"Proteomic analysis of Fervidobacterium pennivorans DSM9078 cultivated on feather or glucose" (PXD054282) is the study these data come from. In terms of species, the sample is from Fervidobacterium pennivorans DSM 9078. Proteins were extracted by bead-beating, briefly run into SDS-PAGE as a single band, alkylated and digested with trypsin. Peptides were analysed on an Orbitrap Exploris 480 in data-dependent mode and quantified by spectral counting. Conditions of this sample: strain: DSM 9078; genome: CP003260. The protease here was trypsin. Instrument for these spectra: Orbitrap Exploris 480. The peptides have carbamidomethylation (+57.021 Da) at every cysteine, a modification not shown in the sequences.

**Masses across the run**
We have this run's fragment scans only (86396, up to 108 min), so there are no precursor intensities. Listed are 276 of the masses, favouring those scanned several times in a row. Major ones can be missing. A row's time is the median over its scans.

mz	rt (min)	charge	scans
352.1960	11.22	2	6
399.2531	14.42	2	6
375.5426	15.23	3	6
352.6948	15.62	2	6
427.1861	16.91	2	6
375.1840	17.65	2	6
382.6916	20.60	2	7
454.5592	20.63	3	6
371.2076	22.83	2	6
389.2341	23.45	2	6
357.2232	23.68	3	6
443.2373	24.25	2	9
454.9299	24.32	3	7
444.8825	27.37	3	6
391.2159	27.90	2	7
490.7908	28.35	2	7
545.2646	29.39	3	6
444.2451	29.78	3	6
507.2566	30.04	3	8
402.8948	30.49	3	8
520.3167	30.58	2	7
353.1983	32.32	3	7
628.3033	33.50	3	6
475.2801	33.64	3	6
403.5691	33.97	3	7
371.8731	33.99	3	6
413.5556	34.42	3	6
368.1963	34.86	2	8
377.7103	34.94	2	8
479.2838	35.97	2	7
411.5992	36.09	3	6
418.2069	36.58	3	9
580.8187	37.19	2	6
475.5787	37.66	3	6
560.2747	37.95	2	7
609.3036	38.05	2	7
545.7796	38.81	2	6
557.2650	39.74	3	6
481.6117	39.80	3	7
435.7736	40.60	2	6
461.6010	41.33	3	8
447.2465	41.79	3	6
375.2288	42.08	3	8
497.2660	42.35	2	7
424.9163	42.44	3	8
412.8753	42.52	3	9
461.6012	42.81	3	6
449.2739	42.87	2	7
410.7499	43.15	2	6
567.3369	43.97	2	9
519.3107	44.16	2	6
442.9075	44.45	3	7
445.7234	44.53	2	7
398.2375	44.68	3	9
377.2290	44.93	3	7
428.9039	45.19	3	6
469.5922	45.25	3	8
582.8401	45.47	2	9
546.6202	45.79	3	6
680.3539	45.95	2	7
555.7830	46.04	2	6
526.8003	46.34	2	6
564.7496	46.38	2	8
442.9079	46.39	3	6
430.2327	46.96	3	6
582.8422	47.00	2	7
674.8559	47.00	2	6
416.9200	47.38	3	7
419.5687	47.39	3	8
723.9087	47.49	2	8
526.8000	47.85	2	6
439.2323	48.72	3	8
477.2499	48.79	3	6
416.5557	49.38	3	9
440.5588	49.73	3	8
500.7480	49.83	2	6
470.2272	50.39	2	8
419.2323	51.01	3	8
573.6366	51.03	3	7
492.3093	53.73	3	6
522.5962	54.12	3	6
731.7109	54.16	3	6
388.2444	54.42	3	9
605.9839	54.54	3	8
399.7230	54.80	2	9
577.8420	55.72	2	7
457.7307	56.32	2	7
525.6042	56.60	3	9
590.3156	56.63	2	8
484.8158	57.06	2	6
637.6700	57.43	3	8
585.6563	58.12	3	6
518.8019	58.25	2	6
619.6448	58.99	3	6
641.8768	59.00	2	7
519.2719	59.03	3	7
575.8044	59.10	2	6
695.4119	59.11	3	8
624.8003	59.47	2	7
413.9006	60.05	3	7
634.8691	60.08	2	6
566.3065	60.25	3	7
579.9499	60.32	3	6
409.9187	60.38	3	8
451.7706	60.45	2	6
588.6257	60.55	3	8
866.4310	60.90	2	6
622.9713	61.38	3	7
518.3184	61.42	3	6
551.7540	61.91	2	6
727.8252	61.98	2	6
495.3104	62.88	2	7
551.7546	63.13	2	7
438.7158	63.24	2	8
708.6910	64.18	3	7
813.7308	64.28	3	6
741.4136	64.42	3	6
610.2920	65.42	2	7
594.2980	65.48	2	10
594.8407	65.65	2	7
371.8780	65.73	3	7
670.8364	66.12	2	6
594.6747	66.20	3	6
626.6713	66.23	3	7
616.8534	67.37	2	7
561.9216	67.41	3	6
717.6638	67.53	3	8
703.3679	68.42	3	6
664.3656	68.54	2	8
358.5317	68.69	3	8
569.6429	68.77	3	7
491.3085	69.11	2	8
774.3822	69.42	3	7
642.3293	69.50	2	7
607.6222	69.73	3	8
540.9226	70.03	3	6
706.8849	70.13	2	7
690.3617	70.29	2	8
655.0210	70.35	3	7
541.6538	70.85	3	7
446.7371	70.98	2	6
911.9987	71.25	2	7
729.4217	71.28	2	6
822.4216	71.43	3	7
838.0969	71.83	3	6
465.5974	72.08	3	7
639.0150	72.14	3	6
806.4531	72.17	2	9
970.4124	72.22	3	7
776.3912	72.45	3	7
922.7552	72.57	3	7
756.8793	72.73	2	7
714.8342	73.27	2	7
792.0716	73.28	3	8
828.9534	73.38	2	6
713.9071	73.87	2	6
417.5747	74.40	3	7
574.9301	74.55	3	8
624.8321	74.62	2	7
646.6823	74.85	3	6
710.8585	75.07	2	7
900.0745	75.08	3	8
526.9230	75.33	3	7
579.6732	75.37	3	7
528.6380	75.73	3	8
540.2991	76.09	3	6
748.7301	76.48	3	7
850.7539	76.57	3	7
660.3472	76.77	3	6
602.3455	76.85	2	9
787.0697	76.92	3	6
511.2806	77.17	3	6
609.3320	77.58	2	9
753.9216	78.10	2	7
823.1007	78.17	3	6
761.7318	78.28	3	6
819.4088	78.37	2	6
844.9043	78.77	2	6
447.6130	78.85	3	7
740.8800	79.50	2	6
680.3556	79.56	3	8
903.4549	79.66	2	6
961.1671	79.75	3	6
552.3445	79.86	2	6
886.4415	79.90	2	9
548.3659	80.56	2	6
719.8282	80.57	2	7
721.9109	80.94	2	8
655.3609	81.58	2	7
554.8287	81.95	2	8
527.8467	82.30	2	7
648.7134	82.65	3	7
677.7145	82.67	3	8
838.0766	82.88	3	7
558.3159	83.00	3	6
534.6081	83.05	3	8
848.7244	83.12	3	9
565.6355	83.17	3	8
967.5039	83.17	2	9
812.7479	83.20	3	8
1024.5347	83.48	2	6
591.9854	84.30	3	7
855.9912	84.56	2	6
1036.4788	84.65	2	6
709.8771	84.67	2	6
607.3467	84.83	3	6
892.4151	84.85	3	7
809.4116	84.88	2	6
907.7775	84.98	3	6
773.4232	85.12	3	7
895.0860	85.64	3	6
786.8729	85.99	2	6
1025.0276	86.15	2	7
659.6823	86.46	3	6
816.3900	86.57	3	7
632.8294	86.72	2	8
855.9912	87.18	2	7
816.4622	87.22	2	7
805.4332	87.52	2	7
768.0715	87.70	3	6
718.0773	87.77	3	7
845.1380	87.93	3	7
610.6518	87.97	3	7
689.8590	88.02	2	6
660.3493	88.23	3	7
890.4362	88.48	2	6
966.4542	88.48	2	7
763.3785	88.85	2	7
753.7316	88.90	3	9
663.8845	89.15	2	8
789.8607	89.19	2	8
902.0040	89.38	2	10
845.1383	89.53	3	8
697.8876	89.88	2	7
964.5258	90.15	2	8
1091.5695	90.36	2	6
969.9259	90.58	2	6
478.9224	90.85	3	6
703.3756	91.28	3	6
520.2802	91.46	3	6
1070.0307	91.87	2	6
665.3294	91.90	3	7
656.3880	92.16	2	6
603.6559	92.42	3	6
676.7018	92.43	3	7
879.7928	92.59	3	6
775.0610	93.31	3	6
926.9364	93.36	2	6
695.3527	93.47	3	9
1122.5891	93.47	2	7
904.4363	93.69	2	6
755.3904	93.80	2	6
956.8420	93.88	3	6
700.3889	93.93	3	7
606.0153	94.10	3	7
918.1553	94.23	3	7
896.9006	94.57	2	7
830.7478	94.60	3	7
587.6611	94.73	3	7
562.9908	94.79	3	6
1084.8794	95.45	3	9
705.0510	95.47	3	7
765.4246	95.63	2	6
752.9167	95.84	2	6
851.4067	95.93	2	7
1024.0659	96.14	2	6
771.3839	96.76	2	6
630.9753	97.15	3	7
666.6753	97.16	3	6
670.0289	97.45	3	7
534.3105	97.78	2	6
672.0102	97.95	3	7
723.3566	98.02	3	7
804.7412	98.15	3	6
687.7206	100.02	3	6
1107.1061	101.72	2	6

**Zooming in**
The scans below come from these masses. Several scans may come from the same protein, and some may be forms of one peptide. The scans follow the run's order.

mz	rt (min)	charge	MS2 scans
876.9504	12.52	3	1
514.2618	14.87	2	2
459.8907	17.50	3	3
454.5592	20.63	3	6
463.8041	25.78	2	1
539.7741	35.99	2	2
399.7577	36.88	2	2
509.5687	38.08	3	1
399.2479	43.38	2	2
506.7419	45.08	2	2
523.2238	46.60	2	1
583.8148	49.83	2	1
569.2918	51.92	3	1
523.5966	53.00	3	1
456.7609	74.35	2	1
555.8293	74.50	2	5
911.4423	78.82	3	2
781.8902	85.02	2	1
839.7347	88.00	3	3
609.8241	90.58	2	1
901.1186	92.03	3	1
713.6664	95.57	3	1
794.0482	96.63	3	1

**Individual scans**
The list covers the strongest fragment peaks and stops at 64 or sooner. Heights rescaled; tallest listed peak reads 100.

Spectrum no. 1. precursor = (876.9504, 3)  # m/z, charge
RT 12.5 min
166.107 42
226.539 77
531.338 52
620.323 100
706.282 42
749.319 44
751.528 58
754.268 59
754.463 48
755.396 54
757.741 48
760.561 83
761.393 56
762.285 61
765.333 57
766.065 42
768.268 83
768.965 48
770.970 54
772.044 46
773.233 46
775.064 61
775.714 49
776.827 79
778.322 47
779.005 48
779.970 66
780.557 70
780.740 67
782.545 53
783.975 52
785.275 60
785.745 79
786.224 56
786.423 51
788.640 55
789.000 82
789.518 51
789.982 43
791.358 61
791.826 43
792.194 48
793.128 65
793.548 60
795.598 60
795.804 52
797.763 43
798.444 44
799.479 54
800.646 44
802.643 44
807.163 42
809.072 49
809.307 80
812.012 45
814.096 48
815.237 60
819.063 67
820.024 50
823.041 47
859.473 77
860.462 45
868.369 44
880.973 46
Top hit: unidentified

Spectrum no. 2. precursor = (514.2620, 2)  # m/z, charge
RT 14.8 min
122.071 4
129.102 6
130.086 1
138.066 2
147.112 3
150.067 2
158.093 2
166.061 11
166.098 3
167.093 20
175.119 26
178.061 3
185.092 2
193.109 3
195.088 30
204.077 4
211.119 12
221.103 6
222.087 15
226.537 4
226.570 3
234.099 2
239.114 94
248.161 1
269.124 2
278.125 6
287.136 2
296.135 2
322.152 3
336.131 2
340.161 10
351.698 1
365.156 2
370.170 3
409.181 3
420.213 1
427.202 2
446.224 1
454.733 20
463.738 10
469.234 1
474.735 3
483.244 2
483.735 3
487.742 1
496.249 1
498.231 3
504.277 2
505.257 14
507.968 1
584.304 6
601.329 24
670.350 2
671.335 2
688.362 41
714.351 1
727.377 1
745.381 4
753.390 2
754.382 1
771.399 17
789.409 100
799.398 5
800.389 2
Top hit: THTSPSIER (prob. 99%)
From: D-ornithine 4,5-aminomutase S subunit (Ferpe_1993, H9UEU8)
Fragment assignments: 175.119 y1; 504.277 y4; 601.329 y5; 688.362 y6; 789.409 y7; 463.738 y8++; 239.114 b2; 340.161 b3; 158.093 y1-NH3; 287.136 y2-NH3; 584.304 y5-NH3; 670.350 y6-H2O; 671.335 y6-NH3; 771.399 y7-H2O; 454.733 y8-H2O++; 221.103 b2-H2O; 322.152 b3-H2O; 409.181 b4-H2O; 211.119 a2; 505.257 p-H2O++; 185.092 internal SP

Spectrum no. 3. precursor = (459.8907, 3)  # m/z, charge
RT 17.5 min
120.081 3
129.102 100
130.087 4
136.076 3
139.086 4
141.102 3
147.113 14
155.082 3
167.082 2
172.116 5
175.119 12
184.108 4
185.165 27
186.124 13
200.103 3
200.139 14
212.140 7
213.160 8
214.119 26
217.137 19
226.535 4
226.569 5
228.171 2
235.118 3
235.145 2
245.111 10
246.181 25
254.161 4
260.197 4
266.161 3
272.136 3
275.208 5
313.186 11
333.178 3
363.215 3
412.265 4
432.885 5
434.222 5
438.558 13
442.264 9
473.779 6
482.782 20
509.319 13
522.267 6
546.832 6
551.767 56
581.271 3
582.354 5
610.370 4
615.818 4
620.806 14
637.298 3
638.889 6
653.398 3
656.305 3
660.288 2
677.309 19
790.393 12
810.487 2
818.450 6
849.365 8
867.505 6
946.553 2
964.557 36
Top hit: M[Oxidation]KPRPDDFAER (prob. 90%)
From: D-ornithine 4,5-aminomutase S subunit (Ferpe_1993, H9UEU8)
Fragment assignments: 175.119 y1; 522.267 y4; 637.298 y5; 849.365 y7; 551.767 y9++; 615.818 y10++; 212.140 b2-CH4SO; 438.558 p-CH4SO+++; 120.081 imm. F

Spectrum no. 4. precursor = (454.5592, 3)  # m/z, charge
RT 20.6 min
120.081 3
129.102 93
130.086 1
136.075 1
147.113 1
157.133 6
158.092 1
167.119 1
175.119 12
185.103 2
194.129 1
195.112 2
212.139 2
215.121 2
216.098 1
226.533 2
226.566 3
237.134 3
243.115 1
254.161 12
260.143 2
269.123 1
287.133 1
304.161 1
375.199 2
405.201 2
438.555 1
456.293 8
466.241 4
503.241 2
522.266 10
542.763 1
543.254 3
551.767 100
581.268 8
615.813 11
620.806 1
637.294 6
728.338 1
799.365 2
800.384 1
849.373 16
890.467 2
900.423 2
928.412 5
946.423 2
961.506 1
Relative to scan 3, the neutral mass is about 15.99 Da lighter. Shared peaks include scan 3's y1, y4, y5, y7, y9++ and y10++.
Top hit: MKPRPDDFAER (prob. 99%)
From: D-ornithine 4,5-aminomutase S subunit (Ferpe_1993, H9UEU8)
Fragment assignments: 175.119 y1; 304.161 y2; 375.199 y3; 522.266 y4; 637.294 y5; 849.373 y7; 503.241 y8++; 551.767 y9++; 615.813 y10++; 260.143 b2; 158.092 y1-NH3; 287.133 y2-NH3; 542.763 y9-H2O++; 543.254 y9-NH3++; 243.115 b2-NH3; 254.161 internal PR; 466.241 internal PRPD; 581.268 internal PRPDD; 728.338 internal PRPDDF; 120.081 imm. F

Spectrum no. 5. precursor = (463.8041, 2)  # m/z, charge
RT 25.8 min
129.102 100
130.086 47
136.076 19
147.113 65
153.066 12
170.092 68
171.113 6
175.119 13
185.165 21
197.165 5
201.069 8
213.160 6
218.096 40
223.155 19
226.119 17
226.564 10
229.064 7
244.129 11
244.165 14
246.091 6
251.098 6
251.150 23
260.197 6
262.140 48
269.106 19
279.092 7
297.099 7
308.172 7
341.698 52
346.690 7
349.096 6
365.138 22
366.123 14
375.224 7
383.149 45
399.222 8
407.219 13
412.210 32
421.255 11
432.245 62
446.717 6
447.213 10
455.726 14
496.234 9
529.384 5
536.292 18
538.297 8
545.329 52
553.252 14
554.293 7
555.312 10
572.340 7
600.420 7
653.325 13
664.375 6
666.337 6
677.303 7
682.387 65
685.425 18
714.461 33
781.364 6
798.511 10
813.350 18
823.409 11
Top hit: KLIINTPK (prob. 90%)
From: Uncharacterized protein (Ferpe_0322, H9UAC0)
Fragment assignments: 147.113 y1; 244.165 y2; 572.340 y5; 685.425 y6; 798.511 y7; 129.102 y1-H2O; 130.086 y1-NH3; 555.312 y5-NH3
Probable second peptide in the scan: NMHIGIDK, 2+, precursor 464.24. Ions: 246.091 b2; 262.140 y2; 375.224 y3; 383.149 b3; 432.245 y4; 496.234 b4; 545.329 y5; 553.252 b5; 666.337 b6; 682.387 y6; 781.364 b7

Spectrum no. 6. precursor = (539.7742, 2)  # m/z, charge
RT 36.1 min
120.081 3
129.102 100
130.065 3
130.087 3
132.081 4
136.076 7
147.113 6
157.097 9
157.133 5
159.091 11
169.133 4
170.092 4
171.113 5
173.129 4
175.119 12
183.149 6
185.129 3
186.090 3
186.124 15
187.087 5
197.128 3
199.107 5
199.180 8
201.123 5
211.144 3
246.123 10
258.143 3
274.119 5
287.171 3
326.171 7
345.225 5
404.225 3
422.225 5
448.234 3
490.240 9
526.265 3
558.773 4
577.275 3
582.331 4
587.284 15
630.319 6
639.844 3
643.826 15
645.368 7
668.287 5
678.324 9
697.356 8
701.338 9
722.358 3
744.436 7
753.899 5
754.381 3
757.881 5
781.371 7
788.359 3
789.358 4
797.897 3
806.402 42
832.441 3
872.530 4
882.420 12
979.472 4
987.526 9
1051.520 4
Top hit: VPTIDDYQK (prob. 90%)
From: Uncharacterized protein (Ferpe_0322, H9UAC0)
Fragment assignments: 147.113 y1; 668.287 y5; 781.371 y6; 882.420 y7; 979.472 y8; 490.240 y8++; 197.128 b2; 129.102 y1-H2O; 130.087 y1-NH3; 258.143 y2-NH3; 169.133 a2; 136.076 imm. Y
Probable second peptide in the scan: ILDDAGYKVGKDGIR, 3+, precursor 540.63. Ions: 175.119 y1; 345.225 y3; 645.368 y6; 744.436 y7; 872.530 y8

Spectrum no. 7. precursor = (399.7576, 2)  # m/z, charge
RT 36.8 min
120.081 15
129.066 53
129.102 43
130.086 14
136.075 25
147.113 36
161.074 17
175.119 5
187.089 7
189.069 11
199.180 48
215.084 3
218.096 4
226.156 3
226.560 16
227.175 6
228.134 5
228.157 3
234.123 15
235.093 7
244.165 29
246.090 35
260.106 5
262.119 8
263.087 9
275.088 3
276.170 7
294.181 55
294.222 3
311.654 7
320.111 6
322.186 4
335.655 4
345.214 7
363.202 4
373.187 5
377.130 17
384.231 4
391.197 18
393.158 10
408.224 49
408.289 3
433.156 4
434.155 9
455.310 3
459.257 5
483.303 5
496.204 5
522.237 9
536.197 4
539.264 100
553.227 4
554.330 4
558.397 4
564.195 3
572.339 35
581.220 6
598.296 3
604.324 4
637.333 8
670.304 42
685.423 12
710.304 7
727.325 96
Against scan 5, this peptide measures about 128.09 Da lighter. Recurring here: that scan's y1, y2, y5 and y6.
Top hit: LIINTPK (prob. 95%)
From: Uncharacterized protein (Ferpe_0322, H9UAC0)
Fragment assignments: 147.113 y1; 244.165 y2; 345.214 y3; 459.257 y4; 572.339 y5; 685.423 y6; 227.175 b2; 129.102 y1-H2O; 130.086 y1-NH3; 226.156 y2-H2O; 554.330 y5-H2O; 199.180 a2
Probable second peptide in the scan: AGMMNFK, 2+, precursor 399.69. Ions: 129.066 b2; 260.106 b3; 294.181 y2; 408.224 y3; 539.264 y4; 670.304 y5; 727.325 y6

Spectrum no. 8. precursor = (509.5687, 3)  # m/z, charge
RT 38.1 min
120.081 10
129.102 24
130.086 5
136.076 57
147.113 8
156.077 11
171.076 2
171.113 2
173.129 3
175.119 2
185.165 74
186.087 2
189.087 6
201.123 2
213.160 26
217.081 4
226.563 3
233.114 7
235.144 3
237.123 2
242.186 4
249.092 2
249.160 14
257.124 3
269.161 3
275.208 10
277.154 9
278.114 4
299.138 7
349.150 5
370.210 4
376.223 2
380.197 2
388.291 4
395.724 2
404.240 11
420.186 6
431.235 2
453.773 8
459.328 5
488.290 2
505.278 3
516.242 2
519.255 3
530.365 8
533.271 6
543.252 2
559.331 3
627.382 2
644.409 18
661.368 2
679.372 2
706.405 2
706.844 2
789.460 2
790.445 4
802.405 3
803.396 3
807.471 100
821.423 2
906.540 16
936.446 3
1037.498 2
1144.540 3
Top hit: YYYTDDFAGQRK (prob. 99%)
From: Uncharacterized protein (Ferpe_0322, H9UAC0)
Fragment assignments: 147.113 y1; 488.290 y4; 559.331 y5; 706.405 y6; 821.423 y7; 936.446 y8; 1037.498 y9; 519.255 y9++; 129.102 y1-H2O; 130.086 y1-NH3; 299.138 a2; 120.081 imm. F; 136.076 imm. Y

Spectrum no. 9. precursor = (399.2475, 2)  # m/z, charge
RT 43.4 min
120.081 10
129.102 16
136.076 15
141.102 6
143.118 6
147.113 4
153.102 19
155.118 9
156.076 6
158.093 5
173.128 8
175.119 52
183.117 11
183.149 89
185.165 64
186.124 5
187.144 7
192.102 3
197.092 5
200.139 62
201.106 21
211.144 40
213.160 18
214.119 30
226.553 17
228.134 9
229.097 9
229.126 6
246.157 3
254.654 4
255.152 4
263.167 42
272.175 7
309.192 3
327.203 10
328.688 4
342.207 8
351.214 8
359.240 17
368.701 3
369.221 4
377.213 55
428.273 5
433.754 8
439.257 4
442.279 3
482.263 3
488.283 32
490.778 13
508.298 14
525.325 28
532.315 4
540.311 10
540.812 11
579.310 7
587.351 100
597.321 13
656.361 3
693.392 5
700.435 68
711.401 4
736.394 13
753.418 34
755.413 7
Top hit: PLVELAR (prob. 99%)
From: D-ornithine 4,5-aminomutase S subunit (Ferpe_1993, H9UEU8)
Fragment assignments: 175.119 y1; 246.157 y2; 359.240 y3; 488.283 y4; 587.351 y5; 700.435 y6; 211.144 b2; 439.257 b4; 158.093 y1-NH3; 183.149 a2

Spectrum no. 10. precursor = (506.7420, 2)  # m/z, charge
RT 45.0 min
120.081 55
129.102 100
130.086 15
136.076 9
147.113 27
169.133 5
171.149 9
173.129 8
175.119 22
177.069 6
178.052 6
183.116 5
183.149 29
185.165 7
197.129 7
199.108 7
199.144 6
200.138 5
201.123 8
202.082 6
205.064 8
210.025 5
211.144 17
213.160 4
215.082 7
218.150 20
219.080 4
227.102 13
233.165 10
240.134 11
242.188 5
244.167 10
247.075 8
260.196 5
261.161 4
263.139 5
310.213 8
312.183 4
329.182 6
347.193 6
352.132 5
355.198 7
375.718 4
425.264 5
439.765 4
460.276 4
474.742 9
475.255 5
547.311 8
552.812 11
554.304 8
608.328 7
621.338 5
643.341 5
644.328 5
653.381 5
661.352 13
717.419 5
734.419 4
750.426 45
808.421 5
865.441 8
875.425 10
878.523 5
Top hit: M[Oxidation]GFNSLEAK (prob. 99%)
From: D-ornithine 4,5-aminomutase S subunit (Ferpe_1993, H9UEU8)
Fragment assignments: 147.113 y1; 218.150 y2; 347.193 y3; 460.276 y4; 547.311 y5; 661.352 y6; 808.421 y7; 865.441 y8; 205.064 b2; 352.132 b3; 129.102 y1-H2O; 130.086 y1-NH3; 200.138 y2-H2O; 201.123 y2-NH3; 329.182 y3-H2O; 643.341 y6-H2O; 644.328 y6-NH3; 177.069 a2; 474.742 p-CH4SO++; 120.081 imm. F

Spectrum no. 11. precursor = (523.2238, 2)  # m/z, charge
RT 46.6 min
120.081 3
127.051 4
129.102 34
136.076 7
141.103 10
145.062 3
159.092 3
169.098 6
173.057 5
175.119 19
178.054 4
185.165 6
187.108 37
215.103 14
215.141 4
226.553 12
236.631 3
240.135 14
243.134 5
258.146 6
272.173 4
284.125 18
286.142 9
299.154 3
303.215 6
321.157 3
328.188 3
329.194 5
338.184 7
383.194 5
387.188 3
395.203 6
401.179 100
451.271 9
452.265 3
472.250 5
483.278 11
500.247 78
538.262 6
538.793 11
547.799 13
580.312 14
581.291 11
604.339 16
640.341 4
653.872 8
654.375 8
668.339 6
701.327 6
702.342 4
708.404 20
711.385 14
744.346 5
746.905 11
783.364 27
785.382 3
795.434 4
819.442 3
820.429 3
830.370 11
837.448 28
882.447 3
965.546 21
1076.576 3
Top hit: GDEYWGYR (prob. 90%)
From: Uncharacterized protein (Ferpe_0322, H9UAC0)
Fragment assignments: 175.119 y1; 338.184 y2; 395.203 y3; 581.291 y4; 744.346 y5; 173.057 b2; 321.157 y2-NH3; 145.062 a2; 136.076 imm. Y; 159.092 imm. W

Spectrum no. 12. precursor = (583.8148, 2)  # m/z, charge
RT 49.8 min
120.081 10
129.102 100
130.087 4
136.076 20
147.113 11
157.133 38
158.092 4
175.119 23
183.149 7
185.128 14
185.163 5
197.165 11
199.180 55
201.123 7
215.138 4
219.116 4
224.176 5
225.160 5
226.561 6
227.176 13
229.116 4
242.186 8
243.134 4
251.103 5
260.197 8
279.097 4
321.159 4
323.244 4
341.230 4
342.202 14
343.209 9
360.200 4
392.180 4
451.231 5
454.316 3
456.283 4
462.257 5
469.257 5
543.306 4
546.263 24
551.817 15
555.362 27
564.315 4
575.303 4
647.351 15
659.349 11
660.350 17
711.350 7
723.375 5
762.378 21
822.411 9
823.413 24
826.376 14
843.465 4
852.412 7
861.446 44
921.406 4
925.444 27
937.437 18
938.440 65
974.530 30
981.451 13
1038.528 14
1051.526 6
Top hit: KLVDM[Oxidation]IFER (prob. 99%)
From: D-ornithine 4,5-aminomutase S subunit (Ferpe_1993, H9UEU8)
Fragment assignments: 175.119 y1; 451.231 y3; 564.315 y4; 711.350 y5; 826.376 y6; 925.444 y7; 1038.528 y8; 242.186 b2; 456.283 b4; 158.092 y1-NH3; 647.351 y5-CH4SO; 762.378 y6-CH4SO; 861.446 y7-CH4SO; 974.530 y8-CH4SO; 224.176 b2-H2O; 225.160 b2-NH3; 323.244 b3-H2O; 551.817 p-CH4SO++; 575.303 p-NH3++; 120.081 imm. F
Probable second peptide in the scan: LIDYIGENAR, 2+, precursor 582.31. Ions: 227.176 b2; 342.202 b3; 360.200 y3; 546.263 y5; 659.349 y6; 822.411 y7; 937.437 y8

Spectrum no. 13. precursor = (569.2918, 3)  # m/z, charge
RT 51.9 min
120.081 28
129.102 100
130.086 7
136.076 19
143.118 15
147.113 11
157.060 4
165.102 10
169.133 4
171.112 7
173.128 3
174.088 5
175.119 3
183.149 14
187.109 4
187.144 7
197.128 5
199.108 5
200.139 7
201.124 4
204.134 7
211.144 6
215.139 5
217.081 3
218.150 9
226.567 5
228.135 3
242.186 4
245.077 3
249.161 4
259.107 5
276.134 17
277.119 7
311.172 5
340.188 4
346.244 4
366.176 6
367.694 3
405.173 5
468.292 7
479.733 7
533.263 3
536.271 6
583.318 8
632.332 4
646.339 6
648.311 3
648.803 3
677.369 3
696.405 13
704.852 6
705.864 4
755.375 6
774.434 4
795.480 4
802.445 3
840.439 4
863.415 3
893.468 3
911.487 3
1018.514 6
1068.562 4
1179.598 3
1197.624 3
Top hit: VPTIDDYQKLEAEGK (prob. 99%)
From: Uncharacterized protein (Ferpe_0322, H9UAC0)
Fragment assignments: 147.113 y1; 204.134 y2; 646.339 y6; 774.434 y7; 648.311 y11++; 704.852 y12++; 755.375 y13++; 536.271 y14+++; 197.128 b2; 129.102 y1-H2O; 130.086 y1-NH3; 187.109 y2-NH3; 169.133 a2; 136.076 imm. Y

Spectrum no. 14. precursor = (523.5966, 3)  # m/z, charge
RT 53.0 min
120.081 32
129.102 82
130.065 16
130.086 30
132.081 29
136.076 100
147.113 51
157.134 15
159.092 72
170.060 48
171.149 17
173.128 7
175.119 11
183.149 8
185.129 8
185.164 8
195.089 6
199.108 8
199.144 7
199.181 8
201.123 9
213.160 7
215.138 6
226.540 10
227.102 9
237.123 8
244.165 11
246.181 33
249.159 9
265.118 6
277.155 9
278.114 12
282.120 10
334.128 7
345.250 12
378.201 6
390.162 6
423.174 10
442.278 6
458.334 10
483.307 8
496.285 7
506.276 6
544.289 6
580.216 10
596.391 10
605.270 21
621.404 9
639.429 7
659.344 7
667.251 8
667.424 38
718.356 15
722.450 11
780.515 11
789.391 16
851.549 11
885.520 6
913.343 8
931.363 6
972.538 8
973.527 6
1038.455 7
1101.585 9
Top hit: WSGHESYTYLVVK (prob. 99%)
From: Uncharacterized protein (Ferpe_0322, H9UAC0)
Fragment assignments: 147.113 y1; 246.181 y2; 345.250 y3; 173.128 y3++; 458.334 y4; 621.404 y5; 722.450 y6; 972.538 y8; 1101.585 y9; 129.102 y1-H2O; 130.086 y1-NH3; 282.120 internal SGH; 378.201 internal TYL; 136.076 imm. Y; 159.092 imm. W

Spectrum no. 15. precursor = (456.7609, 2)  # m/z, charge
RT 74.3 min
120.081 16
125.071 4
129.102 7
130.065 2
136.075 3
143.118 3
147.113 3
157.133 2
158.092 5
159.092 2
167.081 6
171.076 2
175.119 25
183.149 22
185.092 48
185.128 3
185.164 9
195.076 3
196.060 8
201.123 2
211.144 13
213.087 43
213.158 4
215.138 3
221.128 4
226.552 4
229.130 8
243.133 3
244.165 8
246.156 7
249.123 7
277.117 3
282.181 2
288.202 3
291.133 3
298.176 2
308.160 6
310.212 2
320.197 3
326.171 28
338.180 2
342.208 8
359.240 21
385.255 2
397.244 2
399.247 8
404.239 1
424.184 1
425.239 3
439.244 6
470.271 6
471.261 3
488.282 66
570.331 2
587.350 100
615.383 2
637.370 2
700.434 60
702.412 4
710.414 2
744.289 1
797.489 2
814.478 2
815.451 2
Against scan 9, this peptide measures about 115.03 Da heavier. Shared peaks include that scan's y1, y2, y3, y4, y5 and y6. Shifted by that mass: scan 9's b2 to 326.171 (b3 here).
Top hit: DPLVELAR (prob. 99%)
From: D-ornithine 4,5-aminomutase S subunit (Ferpe_1993, H9UEU8)
Fragment assignments: 175.119 y1; 246.156 y2; 359.240 y3; 488.282 y4; 587.350 y5; 700.434 y6; 797.489 y7; 399.247 y7++; 213.087 b2; 326.171 b3; 425.239 b4; 158.092 y1-NH3; 229.130 y2-NH3; 470.271 y4-H2O; 471.261 y4-NH3; 195.076 b2-H2O; 308.160 b3-H2O; 185.092 a2; 298.176 a3; 397.244 a4; 157.133 internal LA-CO; 183.149 internal PL-CO; 185.128 internal LA; 185.164 internal LV-CO; 211.144 internal PL; 213.158 internal LV; 215.138 internal EL-CO; 243.133 internal EL; 310.212 internal PLV

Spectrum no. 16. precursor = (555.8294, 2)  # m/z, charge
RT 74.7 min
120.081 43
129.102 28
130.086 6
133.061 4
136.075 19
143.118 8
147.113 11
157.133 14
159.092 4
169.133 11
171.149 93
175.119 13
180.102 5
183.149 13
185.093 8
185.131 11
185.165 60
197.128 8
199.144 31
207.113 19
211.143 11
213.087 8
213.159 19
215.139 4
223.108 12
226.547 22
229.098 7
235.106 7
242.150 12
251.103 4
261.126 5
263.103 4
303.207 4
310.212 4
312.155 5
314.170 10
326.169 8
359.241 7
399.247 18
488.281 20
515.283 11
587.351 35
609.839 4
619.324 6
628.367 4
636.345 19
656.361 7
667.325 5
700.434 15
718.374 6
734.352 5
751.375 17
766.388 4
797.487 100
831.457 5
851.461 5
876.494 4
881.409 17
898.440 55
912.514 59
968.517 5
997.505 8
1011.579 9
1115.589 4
Against scan 15, this peptide measures about 198.14 Da heavier. Shared peaks include that scan's y1, y3, y4, y5, y6, y7 and y7++.
Top hit: VVDPLVELAR (prob. 99%)
From: D-ornithine 4,5-aminomutase S subunit (Ferpe_1993, H9UEU8)
Fragment assignments: 175.119 y1; 359.241 y3; 488.281 y4; 587.351 y5; 700.434 y6; 797.487 y7; 399.247 y7++; 912.514 y8; 1011.579 y9; 199.144 b2; 314.170 b3; 171.149 a2; 183.149 internal PL-CO; 185.093 internal DP-CO; 185.165 internal LV-CO; 211.143 internal PL; 213.087 internal DP; 213.159 internal LV; 310.212 internal PLV; 312.155 internal VDP; 326.169 internal DPL
Probable second peptide in the scan: IAGIPVFHISELNQK, 3+, precursor 555.98. Ions: 147.113 y1; 242.150 b3; 718.374 y6; 831.457 y7; 968.517 y8; 1115.589 y9

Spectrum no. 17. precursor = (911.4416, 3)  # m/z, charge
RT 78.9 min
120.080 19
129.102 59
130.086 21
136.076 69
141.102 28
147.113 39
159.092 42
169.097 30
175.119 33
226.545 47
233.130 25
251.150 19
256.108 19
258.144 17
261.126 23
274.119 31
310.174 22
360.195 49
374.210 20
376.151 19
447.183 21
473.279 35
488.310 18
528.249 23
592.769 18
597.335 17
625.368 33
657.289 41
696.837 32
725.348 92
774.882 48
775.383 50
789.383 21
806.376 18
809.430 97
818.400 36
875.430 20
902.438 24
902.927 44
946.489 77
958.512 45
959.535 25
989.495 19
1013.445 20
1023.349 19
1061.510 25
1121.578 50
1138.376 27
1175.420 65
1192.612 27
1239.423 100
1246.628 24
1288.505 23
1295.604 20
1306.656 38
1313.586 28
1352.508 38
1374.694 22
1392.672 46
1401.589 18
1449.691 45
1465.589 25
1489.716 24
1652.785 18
Top hit: SKHLQNMTDEELNAYFWHLVEK (prob. 90%)
From: D-ornithine 4,5-aminomutase S subunit (Ferpe_1993, H9UEU8)
Fragment assignments: 147.113 y1; 488.310 y4; 625.368 y5; 958.512 y7; 1121.578 y8; 1192.612 y9; 1306.656 y10; 774.882 y12++; 528.249 b9++; 592.769 b10++; 1313.586 b11; 657.289 b11++; 806.376 b14++; 129.102 y1-H2O; 130.086 y1-NH3; 258.144 y2-H2O; 120.080 imm. F; 136.076 imm. Y; 159.092 imm. W; 775.383 y12++ iso1

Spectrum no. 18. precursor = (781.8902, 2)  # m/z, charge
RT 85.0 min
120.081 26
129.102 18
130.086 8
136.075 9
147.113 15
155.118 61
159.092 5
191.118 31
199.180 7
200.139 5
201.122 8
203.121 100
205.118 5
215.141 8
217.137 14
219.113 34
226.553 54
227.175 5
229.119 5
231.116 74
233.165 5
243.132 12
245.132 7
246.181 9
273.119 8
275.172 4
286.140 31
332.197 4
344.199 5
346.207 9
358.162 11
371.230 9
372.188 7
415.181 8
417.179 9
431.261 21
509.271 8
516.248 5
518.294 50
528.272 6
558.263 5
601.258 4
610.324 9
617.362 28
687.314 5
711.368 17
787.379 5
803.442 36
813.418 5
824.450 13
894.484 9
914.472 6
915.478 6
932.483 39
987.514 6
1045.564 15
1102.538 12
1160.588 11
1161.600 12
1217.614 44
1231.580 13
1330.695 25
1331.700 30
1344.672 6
Top hit: AFLEDYLTTYAQK (prob. 99%)
From: Uncharacterized protein (Ferpe_0322, H9UAC0)
Fragment assignments: 147.113 y1; 275.172 y2; 346.207 y3; 509.271 y4; 610.324 y5; 711.368 y6; 824.450 y7; 987.514 y8; 1102.538 y9; 1231.580 y10; 1344.672 y11; 219.113 b2; 332.197 b3; 129.102 y1-H2O; 130.086 y1-NH3; 191.118 a2; 358.162 internal LED; 120.081 imm. F; 136.075 imm. Y
Probable second peptide in the scan: VMLGDIEWVSGQVK, 2+, precursor 780.91. Ions: 231.116 b2; 246.181 y2; 344.199 b3; 431.261 y4; 516.248 b5; 518.294 y5; 617.362 y6; 803.442 y7; 932.483 y8; 1045.564 y9; 1160.588 y10; 1217.614 y11; 1330.695 y12

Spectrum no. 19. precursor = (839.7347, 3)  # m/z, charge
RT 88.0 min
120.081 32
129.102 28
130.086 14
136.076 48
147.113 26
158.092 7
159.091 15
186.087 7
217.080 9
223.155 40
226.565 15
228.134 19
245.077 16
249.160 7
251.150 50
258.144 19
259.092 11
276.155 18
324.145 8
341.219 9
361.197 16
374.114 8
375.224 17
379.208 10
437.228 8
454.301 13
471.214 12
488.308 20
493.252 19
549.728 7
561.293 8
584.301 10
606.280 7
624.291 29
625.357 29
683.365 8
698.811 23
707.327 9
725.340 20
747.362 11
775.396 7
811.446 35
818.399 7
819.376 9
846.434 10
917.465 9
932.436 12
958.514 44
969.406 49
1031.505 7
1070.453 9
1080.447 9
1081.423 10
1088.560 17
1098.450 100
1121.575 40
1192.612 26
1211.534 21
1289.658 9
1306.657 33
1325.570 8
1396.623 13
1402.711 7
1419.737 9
Relative to scan 17, this peptide measures about 215.12 Da lighter. Recurring here: that scan's y1, y4, y7, y8, y9 and y10. Shifted by that mass, divided by the ion's charge: that scan's b11 to 1098.450 (b9 here), b11++ to 549.728 (b9++ here), b14++ to 698.811 (b12++ here).
Top hit: HLQNMTDEELNAYFWHLVEK (prob. 99%)
From: D-ornithine 4,5-aminomutase S subunit (Ferpe_1993, H9UEU8)
Fragment assignments: 147.113 y1; 276.155 y2; 375.224 y3; 488.308 y4; 811.446 y6; 958.514 y7; 1121.575 y8; 561.293 y8++; 1192.612 y9; 1306.657 y10; 1419.737 y11; 251.150 b2; 379.208 b3; 493.252 b4; 624.291 b5; 725.340 b6; 969.406 b8; 1098.450 b9; 549.728 b9++; 1211.534 b10; 1325.570 b11; 1396.623 b12; 698.811 b12++; 129.102 y1-H2O; 130.086 y1-NH3; 258.144 y2-H2O; 1402.711 y11-NH3; 361.197 b3-H2O; 707.327 b6-H2O; 1080.447 b9-H2O; 1081.423 b9-NH3; 223.155 a2; 1070.453 a9; 158.092 internal NA-CO; 186.087 internal NA; 217.080 internal TD; 228.134 internal LN; 245.077 internal DE; 259.092 internal EE; 324.145 internal WH; 437.228 internal WHL; 471.214 internal FWH; 584.301 internal FWHL; 120.081 imm. F; 136.076 imm. Y; 159.091 imm. W

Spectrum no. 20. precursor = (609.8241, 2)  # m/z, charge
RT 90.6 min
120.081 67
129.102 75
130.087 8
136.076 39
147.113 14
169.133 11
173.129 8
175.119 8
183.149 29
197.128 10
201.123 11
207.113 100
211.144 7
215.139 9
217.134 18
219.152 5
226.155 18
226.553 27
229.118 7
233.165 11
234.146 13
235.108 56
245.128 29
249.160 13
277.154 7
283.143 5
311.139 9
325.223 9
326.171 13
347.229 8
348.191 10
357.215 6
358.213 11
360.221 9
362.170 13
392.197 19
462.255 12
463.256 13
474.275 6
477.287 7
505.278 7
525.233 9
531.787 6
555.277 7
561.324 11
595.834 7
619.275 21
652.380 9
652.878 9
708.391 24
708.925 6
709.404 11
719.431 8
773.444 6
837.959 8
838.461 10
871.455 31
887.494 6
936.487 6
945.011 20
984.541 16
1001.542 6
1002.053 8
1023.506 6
Top hit: SFLYFVDISK (prob. 99%)
From: Uncharacterized protein (Ferpe_0322, H9UAC0)
Fragment assignments: 147.113 y1; 234.146 y2; 347.229 y3; 462.255 y4; 561.324 y5; 708.391 y6; 871.455 y7; 984.541 y8; 235.108 b2; 348.191 b3; 129.102 y1-H2O; 130.087 y1-NH3; 207.113 a2; 173.129 internal IS-CO; 201.123 internal IS; 229.118 internal DI; 249.160 internal LY-CO; 277.154 internal LY; 283.143 internal YF-CO; 311.139 internal YF; 362.170 internal FVD; 525.233 internal YFVD; 120.081 imm. F; 136.076 imm. Y

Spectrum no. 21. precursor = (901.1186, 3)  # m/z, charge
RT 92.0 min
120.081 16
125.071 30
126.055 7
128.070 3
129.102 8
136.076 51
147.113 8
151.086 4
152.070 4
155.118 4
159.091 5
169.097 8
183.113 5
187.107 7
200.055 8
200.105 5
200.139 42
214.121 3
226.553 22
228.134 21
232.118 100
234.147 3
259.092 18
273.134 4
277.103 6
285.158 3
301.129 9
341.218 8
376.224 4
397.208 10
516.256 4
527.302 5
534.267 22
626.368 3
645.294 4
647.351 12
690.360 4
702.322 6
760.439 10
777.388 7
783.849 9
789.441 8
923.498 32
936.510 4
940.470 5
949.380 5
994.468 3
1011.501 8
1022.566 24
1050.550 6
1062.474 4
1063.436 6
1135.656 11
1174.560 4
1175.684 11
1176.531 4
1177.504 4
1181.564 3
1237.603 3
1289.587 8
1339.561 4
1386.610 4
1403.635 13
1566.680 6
Top hit: NLLNNAHYAYDNYLVYLIHYSK (prob. 99%)
From: Uncharacterized protein (Ferpe_0322, H9UAC0)
Fragment assignments: 147.113 y1; 234.147 y2; 397.208 y3; 534.267 y4; 647.351 y5; 760.439 y6; 923.498 y7; 1022.566 y8; 1135.656 y9; 1237.603 y20++; 228.134 b2; 341.218 b3; 777.388 b7; 940.470 b8; 1011.501 b9; 1174.560 b10; 1289.587 b11; 645.294 b11++; 1403.635 b12; 702.322 b12++; 1566.680 b13; 783.849 b13++; 129.102 y1-H2O; 516.256 y4-H2O; 994.468 b9-NH3; 1386.610 b12-NH3; 200.139 a2; 273.134 internal HY-CO; 301.129 internal HY; 376.224 internal YLV; 136.076 imm. Y

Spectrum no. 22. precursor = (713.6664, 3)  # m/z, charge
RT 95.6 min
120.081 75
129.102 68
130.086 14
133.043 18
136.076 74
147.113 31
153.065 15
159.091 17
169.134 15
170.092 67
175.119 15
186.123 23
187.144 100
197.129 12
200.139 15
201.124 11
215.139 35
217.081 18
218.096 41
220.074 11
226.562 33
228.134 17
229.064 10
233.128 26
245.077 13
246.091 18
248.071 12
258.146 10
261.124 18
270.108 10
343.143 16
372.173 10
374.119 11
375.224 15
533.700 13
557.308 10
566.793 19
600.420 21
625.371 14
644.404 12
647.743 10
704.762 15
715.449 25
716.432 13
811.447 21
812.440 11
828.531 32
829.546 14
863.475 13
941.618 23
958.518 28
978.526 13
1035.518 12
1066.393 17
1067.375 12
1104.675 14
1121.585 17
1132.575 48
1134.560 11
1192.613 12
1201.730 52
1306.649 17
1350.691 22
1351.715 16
Relative to scan 19, this peptide measures about 378.20 Da lighter. The peaks in common include scan 19's y1, y3, y6, y7, y8, y9 and y10. Shifted by that mass: scan 19's b5 to 246.091 (b2 here).
Top hit: NMTDEELNAYFWHLVEK (prob. 99%)
From: D-ornithine 4,5-aminomutase S subunit (Ferpe_1993, H9UEU8)
Fragment assignments: 147.113 y1; 375.224 y3; 625.371 y5; 811.447 y6; 958.518 y7; 1121.585 y8; 1192.613 y9; 1306.649 y10; 246.091 b2; 129.102 y1-H2O; 130.086 y1-NH3; 258.146 y2-H2O; 229.064 b2-NH3; 218.096 a2; 374.119 internal DEE; 120.081 imm. F; 136.076 imm. Y; 159.091 imm. W

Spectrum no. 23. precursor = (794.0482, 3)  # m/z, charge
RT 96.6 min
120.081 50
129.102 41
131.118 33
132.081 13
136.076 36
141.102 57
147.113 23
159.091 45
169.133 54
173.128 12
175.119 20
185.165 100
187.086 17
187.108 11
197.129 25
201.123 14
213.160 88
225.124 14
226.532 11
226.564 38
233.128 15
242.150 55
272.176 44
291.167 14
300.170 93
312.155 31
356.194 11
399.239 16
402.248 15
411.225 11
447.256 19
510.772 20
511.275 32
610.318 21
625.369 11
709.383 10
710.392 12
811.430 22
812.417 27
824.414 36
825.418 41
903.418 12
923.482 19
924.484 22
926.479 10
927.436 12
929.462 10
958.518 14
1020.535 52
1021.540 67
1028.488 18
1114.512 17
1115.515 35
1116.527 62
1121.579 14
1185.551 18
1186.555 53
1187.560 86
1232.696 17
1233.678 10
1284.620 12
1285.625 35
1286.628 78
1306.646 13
Relative to scan 19, the neutral mass is about 137.06 Da lighter. The peaks in common include scan 19's y1, y7 and y8. Moved by the same mass: scan 19's b3 to 242.150 (b2 here), b4 to 356.194 (b3 here).
Top hit: LQNMTDEELNAYFWHLVEK (prob. 90%)
From: D-ornithine 4,5-aminomutase S subunit (Ferpe_1993, H9UEU8)
Fragment assignments: 147.113 y1; 625.369 y5; 958.518 y7; 1121.579 y8; 242.150 b2; 356.194 b3; 129.102 y1-H2O; 225.124 b2-NH3; 120.081 imm. F; 136.076 imm. Y; 159.091 imm. W

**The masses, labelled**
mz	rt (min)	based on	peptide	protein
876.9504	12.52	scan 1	unknown	-
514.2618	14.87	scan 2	THTSPSIER	D-ornithine 4,5-aminomutase S subunit (H9UEU8)
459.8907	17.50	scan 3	M[Oxidation]KPRPDDFAER	D-ornithine 4,5-aminomutase S subunit (H9UEU8)
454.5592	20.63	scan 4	MKPRPDDFAER	D-ornithine 4,5-aminomutase S subunit (H9UEU8)
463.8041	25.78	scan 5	KLIINTPK	Uncharacterized protein (H9UAC0)
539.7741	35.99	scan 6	VPTIDDYQK	Uncharacterized protein (H9UAC0)
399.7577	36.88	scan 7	LIINTPK	Uncharacterized protein (H9UAC0)
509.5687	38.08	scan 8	YYYTDDFAGQRK	Uncharacterized protein (H9UAC0)
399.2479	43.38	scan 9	PLVELAR	D-ornithine 4,5-aminomutase S subunit (H9UEU8)
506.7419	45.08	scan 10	M[Oxidation]GFNSLEAK	D-ornithine 4,5-aminomutase S subunit (H9UEU8)
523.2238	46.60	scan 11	GDEYWGYR	Uncharacterized protein (H9UAC0)
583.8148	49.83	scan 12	KLVDM[Oxidation]IFER	D-ornithine 4,5-aminomutase S subunit (H9UEU8)
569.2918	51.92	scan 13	VPTIDDYQKLEAEGK	Uncharacterized protein (H9UAC0)
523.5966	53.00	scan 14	WSGHESYTYLVVK	Uncharacterized protein (H9UAC0)
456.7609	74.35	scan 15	DPLVELAR	D-ornithine 4,5-aminomutase S subunit (H9UEU8)
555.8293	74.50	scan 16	VVDPLVELAR	D-ornithine 4,5-aminomutase S subunit (H9UEU8)
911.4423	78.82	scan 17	SKHLQNMTDEELNAYFWHLVEK	D-ornithine 4,5-aminomutase S subunit (H9UEU8)
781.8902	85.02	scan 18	AFLEDYLTTYAQK	Uncharacterized protein (H9UAC0)
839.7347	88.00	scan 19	HLQNMTDEELNAYFWHLVEK	D-ornithine 4,5-aminomutase S subunit (H9UEU8)
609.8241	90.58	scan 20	SFLYFVDISK	Uncharacterized protein (H9UAC0)
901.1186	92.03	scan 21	NLLNNAHYAYDNYLVYLIHYSK	Uncharacterized protein (H9UAC0)
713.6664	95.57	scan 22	NMTDEELNAYFWHLVEK	D-ornithine 4,5-aminomutase S subunit (H9UEU8)
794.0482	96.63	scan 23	LQNMTDEELNAYFWHLVEK	D-ornithine 4,5-aminomutase S subunit (H9UEU8)

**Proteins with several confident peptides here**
- Scans 2, 3, 4, 9, 10, 12, 15, 16, 17, 19, 22 and 23: 11 peptides of D-ornithine 4,5-aminomutase S subunit (Ferpe_1993, H9UEU8). These scans cover residues 1-52 and 58-75 of its 124 residues.
- Scans 5, 6, 7, 8, 11, 13, 14, 18, 20 and 21: 10 peptides of Uncharacterized protein (Ferpe_0322, H9UAC0). These scans cover residues 23-35, 62-73, 148-157, 163-170, 207-228, 235-242, 283-297 and 318-330 of its 330 residues.